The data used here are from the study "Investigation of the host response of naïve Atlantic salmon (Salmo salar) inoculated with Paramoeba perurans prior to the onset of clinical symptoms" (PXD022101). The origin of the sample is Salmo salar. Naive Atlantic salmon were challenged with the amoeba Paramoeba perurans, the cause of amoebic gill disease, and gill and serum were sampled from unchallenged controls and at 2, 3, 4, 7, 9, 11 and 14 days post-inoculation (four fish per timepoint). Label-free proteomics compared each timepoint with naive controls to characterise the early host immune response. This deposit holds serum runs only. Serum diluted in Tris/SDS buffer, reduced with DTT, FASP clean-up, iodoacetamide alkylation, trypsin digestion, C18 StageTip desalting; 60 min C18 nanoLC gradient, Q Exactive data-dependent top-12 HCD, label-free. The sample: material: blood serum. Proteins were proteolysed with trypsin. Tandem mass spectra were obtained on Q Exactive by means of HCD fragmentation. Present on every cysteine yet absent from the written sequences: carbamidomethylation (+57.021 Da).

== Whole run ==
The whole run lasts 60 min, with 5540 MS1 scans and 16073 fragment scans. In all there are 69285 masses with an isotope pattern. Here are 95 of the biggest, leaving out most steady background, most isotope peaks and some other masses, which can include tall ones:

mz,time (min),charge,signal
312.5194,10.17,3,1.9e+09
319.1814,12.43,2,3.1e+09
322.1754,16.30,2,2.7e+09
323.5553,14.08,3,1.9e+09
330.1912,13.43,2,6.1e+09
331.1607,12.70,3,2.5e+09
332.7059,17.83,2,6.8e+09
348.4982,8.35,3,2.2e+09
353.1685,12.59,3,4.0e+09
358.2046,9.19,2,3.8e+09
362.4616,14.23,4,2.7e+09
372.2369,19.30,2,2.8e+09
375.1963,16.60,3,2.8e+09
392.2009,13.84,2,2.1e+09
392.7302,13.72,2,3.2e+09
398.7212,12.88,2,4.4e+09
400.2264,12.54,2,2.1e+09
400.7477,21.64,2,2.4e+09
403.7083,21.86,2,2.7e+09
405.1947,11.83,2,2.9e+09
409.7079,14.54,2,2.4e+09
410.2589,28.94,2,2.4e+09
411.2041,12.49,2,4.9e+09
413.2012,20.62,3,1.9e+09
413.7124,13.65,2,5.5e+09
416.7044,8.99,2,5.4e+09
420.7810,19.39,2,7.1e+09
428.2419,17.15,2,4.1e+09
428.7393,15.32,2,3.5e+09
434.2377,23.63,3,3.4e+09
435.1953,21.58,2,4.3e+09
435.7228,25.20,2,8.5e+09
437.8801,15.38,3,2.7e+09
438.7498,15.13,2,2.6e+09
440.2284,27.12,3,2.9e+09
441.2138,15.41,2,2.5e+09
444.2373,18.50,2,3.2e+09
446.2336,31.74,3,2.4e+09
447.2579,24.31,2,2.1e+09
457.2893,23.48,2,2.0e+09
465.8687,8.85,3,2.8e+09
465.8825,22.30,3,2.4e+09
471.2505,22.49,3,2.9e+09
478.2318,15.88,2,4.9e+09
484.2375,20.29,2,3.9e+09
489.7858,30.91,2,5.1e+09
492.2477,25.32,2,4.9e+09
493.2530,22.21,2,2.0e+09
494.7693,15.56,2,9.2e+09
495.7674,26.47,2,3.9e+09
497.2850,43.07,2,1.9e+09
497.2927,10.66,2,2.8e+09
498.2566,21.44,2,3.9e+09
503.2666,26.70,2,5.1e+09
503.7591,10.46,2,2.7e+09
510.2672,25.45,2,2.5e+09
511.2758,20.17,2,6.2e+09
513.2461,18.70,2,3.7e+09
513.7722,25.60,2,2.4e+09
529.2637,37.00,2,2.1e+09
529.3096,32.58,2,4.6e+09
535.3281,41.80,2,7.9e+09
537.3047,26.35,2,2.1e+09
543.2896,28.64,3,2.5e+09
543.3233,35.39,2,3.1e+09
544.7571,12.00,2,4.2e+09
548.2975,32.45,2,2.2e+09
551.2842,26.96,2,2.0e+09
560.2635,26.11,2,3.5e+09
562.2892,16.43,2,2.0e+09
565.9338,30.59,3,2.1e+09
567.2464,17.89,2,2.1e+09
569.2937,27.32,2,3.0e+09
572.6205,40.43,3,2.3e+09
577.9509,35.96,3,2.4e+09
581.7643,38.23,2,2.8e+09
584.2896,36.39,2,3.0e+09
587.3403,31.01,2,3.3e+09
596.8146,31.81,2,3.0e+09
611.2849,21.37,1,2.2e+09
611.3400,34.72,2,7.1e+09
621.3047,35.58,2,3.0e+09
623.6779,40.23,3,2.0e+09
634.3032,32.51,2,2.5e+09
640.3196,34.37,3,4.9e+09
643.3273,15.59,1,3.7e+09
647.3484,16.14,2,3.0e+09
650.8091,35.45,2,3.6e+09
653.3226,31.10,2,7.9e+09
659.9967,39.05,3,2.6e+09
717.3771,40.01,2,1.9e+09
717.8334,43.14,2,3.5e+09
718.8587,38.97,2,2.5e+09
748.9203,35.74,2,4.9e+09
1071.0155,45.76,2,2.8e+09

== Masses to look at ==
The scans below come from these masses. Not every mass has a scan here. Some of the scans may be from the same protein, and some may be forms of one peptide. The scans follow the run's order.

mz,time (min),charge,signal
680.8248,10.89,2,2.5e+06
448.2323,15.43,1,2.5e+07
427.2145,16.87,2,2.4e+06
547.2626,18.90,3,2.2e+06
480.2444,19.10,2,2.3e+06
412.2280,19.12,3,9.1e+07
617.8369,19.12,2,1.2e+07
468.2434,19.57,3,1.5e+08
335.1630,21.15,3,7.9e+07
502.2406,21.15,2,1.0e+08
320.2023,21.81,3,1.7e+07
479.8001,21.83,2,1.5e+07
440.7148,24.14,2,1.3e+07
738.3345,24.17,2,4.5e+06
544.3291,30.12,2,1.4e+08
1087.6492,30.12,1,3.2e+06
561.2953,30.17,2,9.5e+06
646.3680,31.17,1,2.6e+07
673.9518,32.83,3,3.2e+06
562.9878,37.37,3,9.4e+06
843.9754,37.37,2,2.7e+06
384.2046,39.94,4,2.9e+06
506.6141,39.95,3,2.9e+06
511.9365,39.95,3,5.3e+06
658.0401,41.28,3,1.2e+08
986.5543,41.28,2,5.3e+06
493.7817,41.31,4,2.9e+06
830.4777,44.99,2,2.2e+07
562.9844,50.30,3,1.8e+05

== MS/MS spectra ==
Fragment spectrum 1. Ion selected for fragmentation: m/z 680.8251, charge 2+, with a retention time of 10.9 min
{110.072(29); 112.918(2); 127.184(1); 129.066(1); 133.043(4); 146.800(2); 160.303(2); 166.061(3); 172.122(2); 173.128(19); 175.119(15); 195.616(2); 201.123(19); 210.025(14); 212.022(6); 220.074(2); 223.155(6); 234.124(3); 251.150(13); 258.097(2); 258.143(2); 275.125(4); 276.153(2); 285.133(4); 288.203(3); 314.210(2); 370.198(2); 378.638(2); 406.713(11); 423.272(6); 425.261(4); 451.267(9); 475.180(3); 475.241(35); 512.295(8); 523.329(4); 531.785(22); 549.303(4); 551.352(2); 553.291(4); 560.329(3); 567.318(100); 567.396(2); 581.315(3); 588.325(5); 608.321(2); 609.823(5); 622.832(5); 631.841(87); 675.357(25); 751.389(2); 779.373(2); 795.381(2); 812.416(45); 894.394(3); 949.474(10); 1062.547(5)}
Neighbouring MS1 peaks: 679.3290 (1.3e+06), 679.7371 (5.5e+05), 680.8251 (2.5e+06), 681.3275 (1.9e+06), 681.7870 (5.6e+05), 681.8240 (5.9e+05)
Top candidate: no reliable match

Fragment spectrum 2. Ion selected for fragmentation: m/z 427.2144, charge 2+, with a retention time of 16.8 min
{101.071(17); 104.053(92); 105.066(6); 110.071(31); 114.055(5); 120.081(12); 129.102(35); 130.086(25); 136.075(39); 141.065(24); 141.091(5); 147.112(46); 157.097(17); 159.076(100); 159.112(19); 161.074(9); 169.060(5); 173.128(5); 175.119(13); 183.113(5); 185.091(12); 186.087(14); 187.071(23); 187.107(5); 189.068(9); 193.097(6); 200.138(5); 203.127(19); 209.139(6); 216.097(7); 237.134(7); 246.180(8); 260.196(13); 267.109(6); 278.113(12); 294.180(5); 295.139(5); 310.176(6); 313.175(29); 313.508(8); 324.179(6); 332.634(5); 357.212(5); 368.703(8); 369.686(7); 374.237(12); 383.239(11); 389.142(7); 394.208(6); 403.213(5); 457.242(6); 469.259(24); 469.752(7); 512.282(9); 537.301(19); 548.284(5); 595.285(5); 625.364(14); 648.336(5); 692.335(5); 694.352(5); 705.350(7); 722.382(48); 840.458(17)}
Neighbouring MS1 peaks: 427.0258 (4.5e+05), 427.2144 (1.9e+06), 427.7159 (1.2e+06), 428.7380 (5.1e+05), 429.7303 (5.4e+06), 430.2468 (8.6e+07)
Top candidate: MGQYNLK
Match confidence: confident
Source protein: Insulin-like growth factor-binding protein 2-A (LOC123723654, A0ABM3D4X9)
Peak assignments: 147.112 is y1, 260.196 is y2, 374.237 is y3, 537.301 is y4, 722.382 is y6, 189.068 is b2, 129.102 is y1-18, 130.086 is y1-17, 357.212 is y3-17, 648.336 is y5-17, 705.350 is y6-17, 161.074 is a2, 101.071 is imm Q, 104.053 is imm M, 136.075 is imm Y

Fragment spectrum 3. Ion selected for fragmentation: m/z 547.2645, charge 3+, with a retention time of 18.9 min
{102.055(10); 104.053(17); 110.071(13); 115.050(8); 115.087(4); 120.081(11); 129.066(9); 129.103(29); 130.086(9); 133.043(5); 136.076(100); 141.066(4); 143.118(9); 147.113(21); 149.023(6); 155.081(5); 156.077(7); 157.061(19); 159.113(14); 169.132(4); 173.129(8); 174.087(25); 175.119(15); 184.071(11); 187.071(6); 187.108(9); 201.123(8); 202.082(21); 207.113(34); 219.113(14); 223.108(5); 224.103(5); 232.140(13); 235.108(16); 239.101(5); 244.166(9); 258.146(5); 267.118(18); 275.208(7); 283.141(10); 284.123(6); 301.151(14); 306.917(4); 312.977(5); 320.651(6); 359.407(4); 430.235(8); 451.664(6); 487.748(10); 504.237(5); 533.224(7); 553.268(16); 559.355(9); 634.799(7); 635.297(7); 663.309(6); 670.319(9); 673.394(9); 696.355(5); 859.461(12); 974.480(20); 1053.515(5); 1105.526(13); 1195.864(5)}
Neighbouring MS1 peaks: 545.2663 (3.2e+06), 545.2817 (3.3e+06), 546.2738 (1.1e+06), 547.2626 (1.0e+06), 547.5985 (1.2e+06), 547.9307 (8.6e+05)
Top candidate: NSVAYMDGENGNLKK
Match confidence: confident
Source protein: Collagen alpha-2(I) chain isoform X1 (LOC106588939, A0A1S3Q205)
Peak assignments: 147.113 is y1, 275.208 is y2, 559.355 is y5, 673.394 is y6, 859.461 is y8, 430.235 is y8(2+), 974.480 is y9, 487.748 is y9(2+), 1105.526 is y10, 553.268 is y10(2+), 634.799 is y11(2+), 670.319 is y12(2+), 202.082 is b2, 301.151 is b3, 129.103 is y1-18, 130.086 is y1-17, 184.071 is b2-18, 283.141 is b3-18, 284.123 is b3-17, 174.087 is a2, 159.113 is int SV-28, 187.071 is int GE, 187.108 is int SV, 207.113 is int AY-28, 235.108 is int AY, 258.146 is int SVA, 102.055 is imm E, 104.053 is imm M, 136.076 is imm Y, 635.297 is y11(2+)+i

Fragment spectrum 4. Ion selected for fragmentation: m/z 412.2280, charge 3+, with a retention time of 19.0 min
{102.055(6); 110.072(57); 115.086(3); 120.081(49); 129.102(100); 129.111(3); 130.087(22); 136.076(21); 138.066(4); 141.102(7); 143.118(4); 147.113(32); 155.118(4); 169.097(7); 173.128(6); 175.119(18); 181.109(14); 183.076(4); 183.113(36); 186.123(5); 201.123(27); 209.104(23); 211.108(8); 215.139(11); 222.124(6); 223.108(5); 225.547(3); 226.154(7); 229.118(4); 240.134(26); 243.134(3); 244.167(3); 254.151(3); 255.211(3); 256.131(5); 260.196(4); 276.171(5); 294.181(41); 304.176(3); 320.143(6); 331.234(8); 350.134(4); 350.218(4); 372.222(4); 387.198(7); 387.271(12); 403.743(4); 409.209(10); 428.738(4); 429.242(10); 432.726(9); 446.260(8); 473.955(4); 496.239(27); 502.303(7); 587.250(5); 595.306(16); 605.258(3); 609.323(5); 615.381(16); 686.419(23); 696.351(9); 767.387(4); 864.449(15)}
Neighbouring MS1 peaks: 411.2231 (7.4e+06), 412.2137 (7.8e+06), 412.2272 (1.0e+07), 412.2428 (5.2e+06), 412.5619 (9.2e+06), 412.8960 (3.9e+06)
Top candidate: LEKPASYDAIK
Match confidence: confident
Source protein: Glyceraldehyde-3-phosphate dehydrogenase (B5DGR2)
Peak assignments: 147.113 is y1, 260.196 is y2, 331.234 is y3, 446.260 is y4, 609.323 is y5, 696.351 is y6, 767.387 is y7, 864.449 is y8, 432.726 is y8(2+), 243.134 is b2, 129.102 is y1-18, 130.087 is y1-17, 215.139 is a2, 102.055 is imm E, 136.076 is imm Y

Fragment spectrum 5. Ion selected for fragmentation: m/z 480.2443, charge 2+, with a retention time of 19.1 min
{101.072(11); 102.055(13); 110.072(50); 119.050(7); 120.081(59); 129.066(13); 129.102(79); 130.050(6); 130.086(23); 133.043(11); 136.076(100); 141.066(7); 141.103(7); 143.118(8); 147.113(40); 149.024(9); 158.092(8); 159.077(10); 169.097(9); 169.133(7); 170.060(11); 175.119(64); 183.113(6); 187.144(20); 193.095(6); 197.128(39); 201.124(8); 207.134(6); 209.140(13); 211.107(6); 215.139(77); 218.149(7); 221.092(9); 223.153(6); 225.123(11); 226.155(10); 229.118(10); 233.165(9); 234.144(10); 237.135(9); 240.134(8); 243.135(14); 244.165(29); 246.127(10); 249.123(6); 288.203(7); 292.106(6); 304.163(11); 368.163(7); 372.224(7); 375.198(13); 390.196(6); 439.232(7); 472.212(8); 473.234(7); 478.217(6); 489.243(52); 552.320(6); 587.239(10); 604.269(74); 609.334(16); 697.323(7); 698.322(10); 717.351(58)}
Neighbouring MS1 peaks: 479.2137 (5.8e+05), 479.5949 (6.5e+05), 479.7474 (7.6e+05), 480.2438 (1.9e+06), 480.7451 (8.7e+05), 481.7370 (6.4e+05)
Top candidate: ELLDNAER
Match confidence: confident
Source protein: Glypican-4 isoform X1 (gpc4, A0A1S3SVS9)
Peak assignments: 175.119 is y1, 304.163 is y2, 375.198 is y3, 489.243 is y4, 604.269 is y5, 717.351 is y6, 243.135 is b2, 158.092 is y1-17, 472.212 is y4-17, 587.239 is y5-17, 225.123 is b2-18, 102.055 is a1, 215.139 is a2

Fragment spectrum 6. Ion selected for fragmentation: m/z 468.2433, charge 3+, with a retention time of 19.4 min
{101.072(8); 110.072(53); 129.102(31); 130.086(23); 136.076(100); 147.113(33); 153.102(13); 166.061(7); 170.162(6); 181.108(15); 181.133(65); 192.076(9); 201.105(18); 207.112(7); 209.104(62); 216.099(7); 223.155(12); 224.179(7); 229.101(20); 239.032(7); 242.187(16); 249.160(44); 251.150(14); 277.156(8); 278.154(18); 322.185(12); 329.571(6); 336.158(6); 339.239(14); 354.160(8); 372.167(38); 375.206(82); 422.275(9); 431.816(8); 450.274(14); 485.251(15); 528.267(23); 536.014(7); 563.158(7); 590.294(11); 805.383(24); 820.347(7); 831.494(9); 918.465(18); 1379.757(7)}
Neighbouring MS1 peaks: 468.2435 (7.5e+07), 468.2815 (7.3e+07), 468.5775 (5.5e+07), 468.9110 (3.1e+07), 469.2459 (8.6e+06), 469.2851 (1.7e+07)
Top candidate: LYAHLSQSQPMK
Match confidence: confident
Source protein: Plasma protease C1 inhibitor (LOC106602690, A0A1S3RGH0)
Peak assignments: 147.113 is y1, 278.154 is y2, 375.206 is y3, 590.294 is y5, 805.383 is y7, 918.465 is y8, 528.267 is y9(2+), 277.156 is b2, 485.251 is b4, 129.102 is y1-18, 130.086 is y1-17, 249.160 is a2, 181.108 is int AH-28, 201.105 is int PM-28, 209.104 is int AH, 216.099 is int SQ, 223.155 is int HL-28, 229.101 is int PM, 251.150 is int HL, 322.185 is int AHL, 372.167 is int YAH, 101.072 is imm Q, 110.072 is imm H, 136.076 is imm Y

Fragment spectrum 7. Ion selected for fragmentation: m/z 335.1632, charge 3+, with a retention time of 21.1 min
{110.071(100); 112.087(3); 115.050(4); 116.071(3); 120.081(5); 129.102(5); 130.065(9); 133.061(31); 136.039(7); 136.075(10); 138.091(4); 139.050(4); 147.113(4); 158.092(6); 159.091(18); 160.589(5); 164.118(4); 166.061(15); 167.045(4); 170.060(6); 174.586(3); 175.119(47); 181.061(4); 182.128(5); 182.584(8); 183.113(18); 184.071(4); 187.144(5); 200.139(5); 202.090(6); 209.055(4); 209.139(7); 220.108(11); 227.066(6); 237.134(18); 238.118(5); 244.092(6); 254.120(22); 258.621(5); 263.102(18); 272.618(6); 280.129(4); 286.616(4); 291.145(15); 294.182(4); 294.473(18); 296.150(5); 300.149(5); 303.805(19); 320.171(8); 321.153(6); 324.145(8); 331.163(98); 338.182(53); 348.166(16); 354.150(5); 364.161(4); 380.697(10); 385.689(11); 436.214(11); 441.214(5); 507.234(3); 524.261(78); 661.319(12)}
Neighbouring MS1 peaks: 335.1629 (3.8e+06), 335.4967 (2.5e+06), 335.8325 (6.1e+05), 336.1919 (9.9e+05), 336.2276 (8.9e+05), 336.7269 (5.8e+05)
Top candidate: DQVHWYR
Match confidence: confident
Source protein: Plasma protease C1 inhibitor (LOC106602690, A0A1S3RGH0)
Peak assignments: 175.119 is y1, 338.182 is y2, 524.261 is y3, 661.319 is y4, 331.163 is y4(2+), 380.697 is y5(2+), 244.092 is b2, 158.092 is y1-17, 320.171 is y2-18, 321.153 is y2-17, 507.234 is y3-17, 254.120 is y3-17(2+), 436.214 is y6-17(2+), 227.066 is b2-17, 209.139 is int VH-28, 237.134 is int VH, 296.150 is int HW-28, 324.145 is int HW, 110.071 is imm H, 112.087 is imm R-17, 136.075 is imm Y, 159.091 is imm W

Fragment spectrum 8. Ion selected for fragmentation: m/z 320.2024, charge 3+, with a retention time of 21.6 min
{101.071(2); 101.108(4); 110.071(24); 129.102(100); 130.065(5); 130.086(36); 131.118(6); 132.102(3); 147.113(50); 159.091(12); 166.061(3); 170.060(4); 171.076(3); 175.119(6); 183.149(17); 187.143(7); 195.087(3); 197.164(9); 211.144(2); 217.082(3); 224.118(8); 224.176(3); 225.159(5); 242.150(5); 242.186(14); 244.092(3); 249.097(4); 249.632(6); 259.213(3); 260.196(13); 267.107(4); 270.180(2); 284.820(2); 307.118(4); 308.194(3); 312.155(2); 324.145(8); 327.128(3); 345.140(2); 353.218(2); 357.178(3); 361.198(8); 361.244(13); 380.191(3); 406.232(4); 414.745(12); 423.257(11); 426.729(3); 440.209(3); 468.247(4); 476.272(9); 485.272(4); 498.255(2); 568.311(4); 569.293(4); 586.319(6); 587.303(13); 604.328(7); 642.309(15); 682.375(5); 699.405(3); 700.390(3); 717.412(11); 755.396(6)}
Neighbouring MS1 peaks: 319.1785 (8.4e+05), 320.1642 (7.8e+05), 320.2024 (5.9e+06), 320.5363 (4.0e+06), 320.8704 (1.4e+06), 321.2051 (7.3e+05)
Top candidate: LKLQDTLK
Match confidence: confident
Source protein: Plasma protease C1 inhibitor (LOC106602690, A0A1S3RGH0)
Peak assignments: 147.113 is y1, 260.196 is y2, 361.244 is y3, 476.272 is y4, 604.328 is y5, 717.412 is y6, 423.257 is y7(2+), 242.186 is b2, 699.405 is b6, 129.102 is y1-18, 130.086 is y1-17, 586.319 is y5-18, 587.303 is y5-17, 700.390 is y6-17, 414.745 is y7-17(2+), 224.176 is b2-18, 225.159 is b2-17, 682.375 is b6-17, 327.128 is int QDT-18, 345.140 is int QDT, 357.178 is int LQD, 485.272 is int KLQD, 101.071 is imm Q, 101.108 is imm K

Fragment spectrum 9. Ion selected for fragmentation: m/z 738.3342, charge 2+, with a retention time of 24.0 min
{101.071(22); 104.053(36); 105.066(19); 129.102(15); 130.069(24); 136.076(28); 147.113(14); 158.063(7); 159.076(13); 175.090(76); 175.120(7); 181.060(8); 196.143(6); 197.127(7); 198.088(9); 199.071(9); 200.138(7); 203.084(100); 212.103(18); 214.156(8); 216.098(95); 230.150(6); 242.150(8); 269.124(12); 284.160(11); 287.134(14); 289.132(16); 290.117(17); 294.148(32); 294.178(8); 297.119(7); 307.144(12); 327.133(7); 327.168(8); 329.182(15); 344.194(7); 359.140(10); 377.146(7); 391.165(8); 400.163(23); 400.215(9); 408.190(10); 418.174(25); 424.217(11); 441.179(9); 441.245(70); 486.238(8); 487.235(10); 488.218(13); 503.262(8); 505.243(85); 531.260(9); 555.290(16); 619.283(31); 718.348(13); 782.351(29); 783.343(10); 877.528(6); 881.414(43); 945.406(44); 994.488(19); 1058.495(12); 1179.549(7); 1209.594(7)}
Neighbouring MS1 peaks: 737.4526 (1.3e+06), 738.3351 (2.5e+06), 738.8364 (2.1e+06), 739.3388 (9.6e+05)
Top candidate: MASQIYYNPNM(ox)K
Match confidence: confident
Source protein: Plasma protease C1 inhibitor (LOC106602690, A0A1S3RGH0)
Peak assignments: 147.113 is y1, 294.148 is y2, 408.190 is y3, 505.243 is y4, 619.283 is y5, 782.351 is y6, 945.406 is y7, 1058.495 is y8, 203.084 is b2, 290.117 is b3, 418.174 is b4, 531.260 is b5, 129.102 is y1-18, 230.150 is y2-64, 344.194 is y3-64, 391.165 is y3-17, 441.245 is y4-64, 487.235 is y4-18, 488.218 is y4-17, 555.290 is y5-64, 718.348 is y6-64, 881.414 is y7-64, 1209.594 is y10-64, 400.163 is b4-18, 175.090 is a2, 503.262 is a5, 159.076 is int AS, 198.088 is int SQ-18, 212.103 is int NP, 214.156 is int QI-28, 216.098 is int SQ, 242.150 is int QI, 269.124 is int ASQ-18, 287.134 is int ASQ, 327.133 is int YY, 329.182 is int SQI, 359.140 is int PNM(ox), 400.215 is int ASQI, 441.179 is int YYN, 101.071 is imm Q, 104.053 is imm M, 136.076 is imm Y

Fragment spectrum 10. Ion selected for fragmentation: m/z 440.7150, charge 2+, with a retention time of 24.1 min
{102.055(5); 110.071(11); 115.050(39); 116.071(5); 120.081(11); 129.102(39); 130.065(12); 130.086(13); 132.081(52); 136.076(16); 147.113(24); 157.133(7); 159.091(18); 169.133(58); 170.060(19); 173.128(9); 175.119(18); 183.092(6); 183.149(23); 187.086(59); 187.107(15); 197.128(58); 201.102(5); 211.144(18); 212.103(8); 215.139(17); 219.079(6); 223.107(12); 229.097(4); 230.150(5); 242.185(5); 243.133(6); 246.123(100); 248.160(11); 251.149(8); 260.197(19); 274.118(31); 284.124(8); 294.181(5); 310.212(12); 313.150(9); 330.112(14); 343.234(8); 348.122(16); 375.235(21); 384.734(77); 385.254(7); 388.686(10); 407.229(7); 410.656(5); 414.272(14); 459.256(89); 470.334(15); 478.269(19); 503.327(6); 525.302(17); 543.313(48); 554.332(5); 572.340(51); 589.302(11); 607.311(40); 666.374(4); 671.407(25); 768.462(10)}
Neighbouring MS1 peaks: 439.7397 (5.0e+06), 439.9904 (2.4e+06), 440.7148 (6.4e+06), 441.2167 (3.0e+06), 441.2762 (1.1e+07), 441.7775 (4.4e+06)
Top candidate: SWEAM(ox)LK
Match confidence: confident
Source protein: Plasma protease C1 inhibitor (LOC106602690, A0A1S3RGH0)
Peak assignments: 147.113 is y1, 260.197 is y2, 407.229 is y3, 478.269 is y4, 607.311 is y5, 274.118 is b2, 129.102 is y1-18, 130.086 is y1-17, 242.185 is y2-18, 343.234 is y3-64, 414.272 is y4-64, 543.313 is y5-64, 589.302 is y5-18, 388.686 is y6-17(2+), 246.123 is a2, 330.112 is int EAM(ox)-18, 348.122 is int EAM(ox), 102.055 is imm E, 159.091 is imm W
Further peaks fit a co-eluting peptide: IPVIPNTK, charge 2, m/z 441.28; its peaks: 211.144 is b2, 248.160 is y2, 310.212 is b3, 459.256 is y4, 572.340 is y5, 671.407 is y6, 768.462 is y7

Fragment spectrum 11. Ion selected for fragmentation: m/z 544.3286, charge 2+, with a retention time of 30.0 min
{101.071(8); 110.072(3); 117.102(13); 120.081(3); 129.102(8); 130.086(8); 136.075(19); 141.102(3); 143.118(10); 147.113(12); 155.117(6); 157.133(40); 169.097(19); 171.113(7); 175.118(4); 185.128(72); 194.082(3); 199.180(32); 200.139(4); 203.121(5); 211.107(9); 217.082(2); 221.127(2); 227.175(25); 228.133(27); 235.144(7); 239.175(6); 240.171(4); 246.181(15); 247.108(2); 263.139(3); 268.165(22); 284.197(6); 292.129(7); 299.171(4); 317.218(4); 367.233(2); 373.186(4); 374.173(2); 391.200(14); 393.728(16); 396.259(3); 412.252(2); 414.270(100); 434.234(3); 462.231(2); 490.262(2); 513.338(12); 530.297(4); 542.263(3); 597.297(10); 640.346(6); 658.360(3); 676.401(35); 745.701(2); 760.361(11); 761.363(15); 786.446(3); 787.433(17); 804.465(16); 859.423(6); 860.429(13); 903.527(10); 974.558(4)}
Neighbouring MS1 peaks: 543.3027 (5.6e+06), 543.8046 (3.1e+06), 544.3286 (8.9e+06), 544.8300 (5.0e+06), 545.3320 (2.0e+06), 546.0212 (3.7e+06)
Top candidate: LAVQYVPAVK
Match confidence: confident
Source protein: a variant or close relative of Plasma protease C1 inhibitor (LOC106602690, A0A1S3RGH0)
Peak assignments: 147.113 is y1, 246.181 is y2, 317.218 is y3, 414.270 is y4, 513.338 is y5, 676.401 is y6, 804.465 is y7, 903.527 is y8, 974.558 is y9, 185.128 is b2, 284.197 is b3, 412.252 is b4, 129.102 is y1-18, 130.086 is y1-17, 396.259 is y4-18, 787.433 is y7-17, 157.133 is a2, 141.102 is int PA-28, 143.118 is int AV-28, 169.097 is int PA, 171.113 is int AV, 200.139 is int VQ-28, 228.133 is int VQ, 235.144 is int YV-28, 263.139 is int YV, 268.165 is int VPA, 292.129 is int QY, 299.171 is int AVQ, 367.233 is int VPAV, 391.200 is int VQY, 462.231 is int AVQY, 490.262 is int VQYV, 101.071 is imm Q, 136.075 is imm Y

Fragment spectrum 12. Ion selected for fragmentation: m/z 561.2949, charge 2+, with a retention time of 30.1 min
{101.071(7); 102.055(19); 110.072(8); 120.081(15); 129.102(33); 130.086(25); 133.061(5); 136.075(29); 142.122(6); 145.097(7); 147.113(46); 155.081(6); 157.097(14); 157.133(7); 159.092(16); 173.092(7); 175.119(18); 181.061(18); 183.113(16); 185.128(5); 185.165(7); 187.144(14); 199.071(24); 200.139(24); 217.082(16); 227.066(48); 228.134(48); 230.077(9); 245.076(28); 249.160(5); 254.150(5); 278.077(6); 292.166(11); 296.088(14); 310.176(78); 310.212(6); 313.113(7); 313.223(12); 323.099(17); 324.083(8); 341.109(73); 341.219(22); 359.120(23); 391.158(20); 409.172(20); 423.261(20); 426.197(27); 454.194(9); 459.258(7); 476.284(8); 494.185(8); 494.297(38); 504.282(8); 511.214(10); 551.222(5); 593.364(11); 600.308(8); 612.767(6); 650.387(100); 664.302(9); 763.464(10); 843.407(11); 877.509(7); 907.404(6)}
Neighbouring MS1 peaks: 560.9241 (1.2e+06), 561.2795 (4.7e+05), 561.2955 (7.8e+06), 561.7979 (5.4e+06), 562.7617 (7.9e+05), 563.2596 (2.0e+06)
Top candidate: EDNIGVALYK
Match confidence: confident
Source protein: Complement C1q-like protein 4 (LOC106566534, A0A1S3LGM9)
Peak assignments: 147.113 is y1, 310.176 is y2, 423.261 is y3, 494.297 is y4, 593.364 is y5, 650.387 is y6, 763.464 is y7, 877.509 is y8, 245.076 is b2, 359.120 is b3, 129.102 is y1-18, 130.086 is y1-17, 292.166 is y2-18, 476.284 is y4-18, 227.066 is b2-18, 341.109 is b3-18, 454.194 is b4-18, 511.214 is b5-18, 102.055 is a1, 217.082 is a2, 157.097 is int GV, 157.133 is int AL-28, 185.128 is int AL, 200.139 is int NI-28, 228.134 is int NI, 230.077 is int DN, 341.219 is int IGVA, 136.075 is imm Y

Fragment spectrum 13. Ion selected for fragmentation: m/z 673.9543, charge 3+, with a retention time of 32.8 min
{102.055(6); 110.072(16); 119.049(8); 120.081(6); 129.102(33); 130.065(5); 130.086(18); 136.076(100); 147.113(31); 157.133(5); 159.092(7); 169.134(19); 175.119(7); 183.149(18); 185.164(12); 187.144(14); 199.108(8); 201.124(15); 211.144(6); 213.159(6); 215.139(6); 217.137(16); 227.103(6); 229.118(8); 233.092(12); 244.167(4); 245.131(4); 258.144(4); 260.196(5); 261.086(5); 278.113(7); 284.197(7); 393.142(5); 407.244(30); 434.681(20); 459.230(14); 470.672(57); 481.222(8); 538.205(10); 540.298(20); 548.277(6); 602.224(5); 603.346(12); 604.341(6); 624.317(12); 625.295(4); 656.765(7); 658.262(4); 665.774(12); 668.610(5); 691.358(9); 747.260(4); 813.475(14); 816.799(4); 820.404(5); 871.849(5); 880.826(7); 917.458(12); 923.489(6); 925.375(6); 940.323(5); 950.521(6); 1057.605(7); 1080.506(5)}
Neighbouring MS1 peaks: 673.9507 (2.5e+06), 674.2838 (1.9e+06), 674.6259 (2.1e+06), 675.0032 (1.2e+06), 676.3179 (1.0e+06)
Top candidate: YNDSPIPDYPESSEQLK and a calcium ion in place of two protons (+37.947 Da), position not fixed by the fragments
Match confidence: fairly confident
Source protein: a variant or close relative of Plasma protease C1 inhibitor (LOC106602690, A0A1S3RGH0)
Peak assignments: 147.113 is y1, 260.196 is y2, 604.341 is y5, 691.358 is y6, 820.404 is y7, 917.458 is y8, 459.230 is y8(2+), 1080.506 is y9, 665.774 is y11(2+), 278.113 is b2, 393.142 is b3, 940.323 is b8, 129.102 is y1-18, 130.086 is y1-17, 656.765 is y11-18(2+), 261.086 is b2-17, 658.262 is int PESSEQ, 102.055 is imm E, 136.076 is imm Y

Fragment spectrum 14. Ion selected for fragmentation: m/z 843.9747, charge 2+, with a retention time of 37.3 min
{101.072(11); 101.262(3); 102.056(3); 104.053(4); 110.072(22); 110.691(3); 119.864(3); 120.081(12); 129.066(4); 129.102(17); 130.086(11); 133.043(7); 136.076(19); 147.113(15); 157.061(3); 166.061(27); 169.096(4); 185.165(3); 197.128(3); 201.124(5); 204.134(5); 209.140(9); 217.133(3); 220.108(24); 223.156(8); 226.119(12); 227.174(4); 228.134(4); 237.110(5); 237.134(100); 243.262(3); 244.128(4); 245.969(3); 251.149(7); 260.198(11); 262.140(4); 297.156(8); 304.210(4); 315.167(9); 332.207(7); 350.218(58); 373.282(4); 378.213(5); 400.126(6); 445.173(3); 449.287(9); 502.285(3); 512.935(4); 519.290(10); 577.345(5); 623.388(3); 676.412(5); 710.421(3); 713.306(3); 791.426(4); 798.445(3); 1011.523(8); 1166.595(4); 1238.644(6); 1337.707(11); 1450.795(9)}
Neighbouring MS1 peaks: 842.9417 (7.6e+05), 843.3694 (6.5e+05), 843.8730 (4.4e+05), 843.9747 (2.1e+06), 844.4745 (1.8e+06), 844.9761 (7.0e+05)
Top candidate: VHIVQVDVSSSYILK
Match confidence: confident
Source protein: Plasma protease C1 inhibitor (LOC106602690, A0A1S3RGH0)
Peak assignments: 147.113 is y1, 260.198 is y2, 373.282 is y3, 623.388 is y5, 710.421 is y6, 1011.523 is y9, 1238.644 is y11, 1337.707 is y12, 1450.795 is y13, 237.134 is b2, 350.218 is b3, 449.287 is b4, 577.345 is b5, 676.412 is b6, 791.426 is b7, 129.102 is y1-18, 130.086 is y1-17, 332.207 is b3-18, 209.140 is a2, 223.156 is int HI-28, 227.174 is int IL, 228.134 is int VQ, 251.149 is int HI, 101.072 is imm Q, 110.072 is imm H, 136.076 is imm Y

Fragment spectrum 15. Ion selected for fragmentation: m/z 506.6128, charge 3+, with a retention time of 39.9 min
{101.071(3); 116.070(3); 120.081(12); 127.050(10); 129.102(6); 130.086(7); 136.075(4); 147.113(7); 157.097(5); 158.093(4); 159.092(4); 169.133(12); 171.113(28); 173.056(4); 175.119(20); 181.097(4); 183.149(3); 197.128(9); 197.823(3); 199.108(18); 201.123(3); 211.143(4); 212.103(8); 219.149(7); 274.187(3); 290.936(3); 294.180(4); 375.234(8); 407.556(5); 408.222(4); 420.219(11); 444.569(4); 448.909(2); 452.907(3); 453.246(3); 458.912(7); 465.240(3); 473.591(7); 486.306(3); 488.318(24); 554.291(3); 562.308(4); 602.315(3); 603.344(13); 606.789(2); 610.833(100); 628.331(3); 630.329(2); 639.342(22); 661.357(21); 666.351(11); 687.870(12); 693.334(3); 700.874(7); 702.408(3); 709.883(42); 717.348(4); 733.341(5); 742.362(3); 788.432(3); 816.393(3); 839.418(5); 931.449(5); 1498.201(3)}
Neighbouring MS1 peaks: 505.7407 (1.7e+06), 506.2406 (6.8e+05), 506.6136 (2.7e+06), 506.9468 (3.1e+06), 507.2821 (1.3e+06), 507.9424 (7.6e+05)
Top candidate: no reliable match

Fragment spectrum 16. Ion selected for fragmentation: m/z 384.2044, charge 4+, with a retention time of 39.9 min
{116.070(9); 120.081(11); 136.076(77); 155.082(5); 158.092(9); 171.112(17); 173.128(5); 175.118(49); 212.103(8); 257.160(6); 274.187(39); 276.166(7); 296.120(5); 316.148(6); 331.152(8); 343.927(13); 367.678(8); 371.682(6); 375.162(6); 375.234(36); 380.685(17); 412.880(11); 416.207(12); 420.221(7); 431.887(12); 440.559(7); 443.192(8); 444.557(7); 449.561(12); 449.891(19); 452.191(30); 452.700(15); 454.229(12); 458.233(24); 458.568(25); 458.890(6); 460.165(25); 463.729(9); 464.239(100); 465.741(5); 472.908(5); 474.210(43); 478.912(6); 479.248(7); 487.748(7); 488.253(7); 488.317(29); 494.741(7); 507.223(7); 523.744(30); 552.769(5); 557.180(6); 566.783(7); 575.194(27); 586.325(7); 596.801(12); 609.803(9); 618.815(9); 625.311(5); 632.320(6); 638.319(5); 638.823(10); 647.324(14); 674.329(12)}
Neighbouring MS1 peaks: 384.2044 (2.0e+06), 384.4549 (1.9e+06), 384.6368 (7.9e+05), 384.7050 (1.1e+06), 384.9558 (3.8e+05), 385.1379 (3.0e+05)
Top candidate: VPTPNVSVVDLTVR plus a calcium ion in place of two protons (+37.947 Da), site not determined
Match confidence: fairly confident
Source protein: Glyceraldehyde-3-phosphate dehydrogenase (B5DGR2)
Peak assignments: 175.118 is y1, 274.187 is y2, 375.234 is y3, 488.317 is y4, 420.221 is y7(2+), 463.729 is y8(2+), 618.815 is y11(2+), 158.092 is y1-17, 257.160 is y2-17

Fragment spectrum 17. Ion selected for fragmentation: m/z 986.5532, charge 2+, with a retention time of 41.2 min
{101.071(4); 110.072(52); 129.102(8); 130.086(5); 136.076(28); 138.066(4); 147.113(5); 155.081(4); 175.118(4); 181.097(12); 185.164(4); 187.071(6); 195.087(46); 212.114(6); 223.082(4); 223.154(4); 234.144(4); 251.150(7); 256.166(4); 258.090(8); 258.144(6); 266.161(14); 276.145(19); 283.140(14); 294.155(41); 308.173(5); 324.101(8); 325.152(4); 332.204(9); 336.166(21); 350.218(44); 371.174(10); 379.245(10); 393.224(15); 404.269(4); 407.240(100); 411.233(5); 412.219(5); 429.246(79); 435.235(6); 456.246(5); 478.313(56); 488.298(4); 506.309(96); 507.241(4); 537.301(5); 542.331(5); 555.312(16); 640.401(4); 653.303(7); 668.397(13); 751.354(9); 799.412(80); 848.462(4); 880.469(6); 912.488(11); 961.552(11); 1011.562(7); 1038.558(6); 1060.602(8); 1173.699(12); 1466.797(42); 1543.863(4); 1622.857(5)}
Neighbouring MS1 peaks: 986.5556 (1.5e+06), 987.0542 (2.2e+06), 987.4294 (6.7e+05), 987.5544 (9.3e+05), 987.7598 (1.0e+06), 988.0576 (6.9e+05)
Top candidate: VLHGVPGSTLVIPCLPGQK
Match confidence: confident
Source protein: Plasma protease C1 inhibitor (LOC106602690, A0A1S3RGH0)
Peak assignments: 147.113 is y1, 429.246 is y4, 542.331 is y5, 799.412 is y7, 912.488 is y8, 1011.562 is y9, 1466.797 is y14, 350.218 is b3, 407.240 is b4, 506.309 is b5, 848.462 is b9, 961.552 is b10, 1173.699 is b12, 1543.863 is b15, 129.102 is y1-18, 130.086 is y1-17, 258.144 is y2-17, 411.233 is y4-18, 412.219 is y4-17, 332.204 is b3-18, 488.298 is b5-18, 185.164 is a2, 379.245 is a4, 478.313 is a5, 155.081 is int PG, 195.087 is int HG, 223.154 is int LH-28, 251.150 is int LH, 258.090 is int PC, 283.140 is int PGQ, 294.155 is int HGV, 308.173 is int LHG, 371.174 is int IPC, 456.246 is int PGSTL, 555.312 is int PGSTLV, 653.303 is int PCLPGQ, 101.071 is imm Q, 110.072 is imm H

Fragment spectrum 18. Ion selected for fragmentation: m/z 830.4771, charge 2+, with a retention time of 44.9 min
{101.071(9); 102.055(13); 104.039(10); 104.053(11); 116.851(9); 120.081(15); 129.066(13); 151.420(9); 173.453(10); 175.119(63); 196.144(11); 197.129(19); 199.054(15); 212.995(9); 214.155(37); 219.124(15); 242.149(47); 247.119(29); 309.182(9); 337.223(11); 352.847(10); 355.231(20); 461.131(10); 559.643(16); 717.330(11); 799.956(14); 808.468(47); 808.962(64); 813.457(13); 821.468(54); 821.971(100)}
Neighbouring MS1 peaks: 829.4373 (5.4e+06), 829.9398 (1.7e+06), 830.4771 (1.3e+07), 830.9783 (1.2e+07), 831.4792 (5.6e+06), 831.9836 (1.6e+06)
Top candidate: no confident match

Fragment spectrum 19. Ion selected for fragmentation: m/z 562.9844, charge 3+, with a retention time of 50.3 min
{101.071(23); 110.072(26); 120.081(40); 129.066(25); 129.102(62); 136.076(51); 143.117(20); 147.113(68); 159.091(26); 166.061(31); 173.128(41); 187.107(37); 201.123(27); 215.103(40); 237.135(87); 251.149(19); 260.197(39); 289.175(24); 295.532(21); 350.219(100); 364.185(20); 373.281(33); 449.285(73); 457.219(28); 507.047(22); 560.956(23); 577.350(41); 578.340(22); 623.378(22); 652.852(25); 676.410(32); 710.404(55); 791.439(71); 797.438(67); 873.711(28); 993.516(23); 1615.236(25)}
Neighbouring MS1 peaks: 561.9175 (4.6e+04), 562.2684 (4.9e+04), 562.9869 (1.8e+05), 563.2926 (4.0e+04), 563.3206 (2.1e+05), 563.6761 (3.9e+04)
The same neutral mass as scan 14, at another charge, but 13 min later. Shared peaks include that scan's b5, b6, b7, y1, y2, y3, y5 and y6.
Top candidate: VHIVQVDVSSSYILK
Match confidence: confident
Source protein: Plasma protease C1 inhibitor (LOC106602690, A0A1S3RGH0)
Peak assignments: 147.113 is y1, 260.197 is y2, 373.281 is y3, 623.378 is y5, 710.404 is y6, 797.438 is y7, 237.135 is b2, 350.219 is b3, 449.285 is b4, 577.350 is b5, 289.175 is b5(2+), 676.410 is b6, 791.439 is b7, 129.102 is y1-18, 993.516 is y9-18, 187.107 is int VS, 215.103 is int VD, 251.149 is int HI, 364.185 is int SYI, 101.071 is imm Q, 110.072 is imm H, 136.076 is imm Y

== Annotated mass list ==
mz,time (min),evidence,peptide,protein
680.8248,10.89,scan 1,unknown,-
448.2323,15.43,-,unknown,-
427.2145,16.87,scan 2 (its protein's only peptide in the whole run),MGQYNLK,Insulin-like growth factor-binding protein 2-A (A0ABM3D4X9) (rests on one peptide)
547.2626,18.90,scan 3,NSVAYMDGENGNLKK,Collagen alpha-2(I) chain isoform X1 (A0A1S3Q205)
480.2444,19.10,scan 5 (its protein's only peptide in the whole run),ELLDNAER,gpc4 (rests on one peptide)
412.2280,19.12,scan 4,LEKPASYDAIK,Glyceraldehyde-3-phosphate dehydrogenase (B5DGR2)
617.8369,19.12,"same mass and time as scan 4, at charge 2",LEKPASYDAIK,Glyceraldehyde-3-phosphate dehydrogenase (B5DGR2)
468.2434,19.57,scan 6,LYAHLSQSQPMK,Plasma protease C1 inhibitor (A0A1S3RGH0)
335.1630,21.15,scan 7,DQVHWYR,Plasma protease C1 inhibitor (A0A1S3RGH0)
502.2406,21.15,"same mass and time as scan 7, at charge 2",DQVHWYR,Plasma protease C1 inhibitor (A0A1S3RGH0)
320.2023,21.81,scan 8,LKLQDTLK,Plasma protease C1 inhibitor (A0A1S3RGH0)
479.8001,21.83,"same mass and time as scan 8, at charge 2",LKLQDTLK,Plasma protease C1 inhibitor (A0A1S3RGH0)
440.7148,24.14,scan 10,SWEAM(ox)LK,Plasma protease C1 inhibitor (A0A1S3RGH0)
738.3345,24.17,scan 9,MASQIYYNPNM(ox)K,Plasma protease C1 inhibitor (A0A1S3RGH0)
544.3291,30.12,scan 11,LAVQYVPAVK,a variant or close relative of Plasma protease C1 inhibitor (A0A1S3RGH0)
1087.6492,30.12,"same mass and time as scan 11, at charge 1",LAVQYVPAVK,a variant or close relative of Plasma protease C1 inhibitor (A0A1S3RGH0)
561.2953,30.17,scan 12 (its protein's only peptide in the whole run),EDNIGVALYK,Complement C1q-like protein 4 (A0A1S3LGM9) (rests on one peptide)
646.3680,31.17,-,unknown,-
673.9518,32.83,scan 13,YNDSPIPDYPESSEQLK with a calcium ion in place of two protons (+37.947 Da); the site is not settled,a variant or close relative of Plasma protease C1 inhibitor (A0A1S3RGH0)
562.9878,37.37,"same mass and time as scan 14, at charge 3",VHIVQVDVSSSYILK,Plasma protease C1 inhibitor (A0A1S3RGH0)
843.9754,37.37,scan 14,VHIVQVDVSSSYILK,Plasma protease C1 inhibitor (A0A1S3RGH0)
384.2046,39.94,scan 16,"VPTPNVSVVDLTVR, carrying a calcium ion in place of two protons (+37.947 Da) at an undetermined site",Glyceraldehyde-3-phosphate dehydrogenase (B5DGR2)
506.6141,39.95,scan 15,unknown,-
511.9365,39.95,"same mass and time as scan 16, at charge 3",VPTPNVSVVDLTVR with a calcium ion in place of two protons (+37.947 Da); the site is not settled,Glyceraldehyde-3-phosphate dehydrogenase (B5DGR2)
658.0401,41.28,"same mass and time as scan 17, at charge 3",VLHGVPGSTLVIPCLPGQK,Plasma protease C1 inhibitor (A0A1S3RGH0)
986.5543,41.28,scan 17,VLHGVPGSTLVIPCLPGQK,Plasma protease C1 inhibitor (A0A1S3RGH0)
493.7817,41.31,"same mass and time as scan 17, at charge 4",VLHGVPGSTLVIPCLPGQK,Plasma protease C1 inhibitor (A0A1S3RGH0)
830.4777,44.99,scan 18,unknown,-
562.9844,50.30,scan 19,VHIVQVDVSSSYILK,Plasma protease C1 inhibitor (A0A1S3RGH0)

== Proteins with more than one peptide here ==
- Scans 4 and 16: 2 peptides of Glyceraldehyde-3-phosphate dehydrogenase (B5DGR2). These scans cover residues 234-258 of its 334 residues.
- Scans 6, 7, 8, 9, 10, 11, 13, 14, 17 and 19: 9 peptides of Plasma protease C1 inhibitor (LOC106602690, A0A1S3RGH0) or of its close relatives.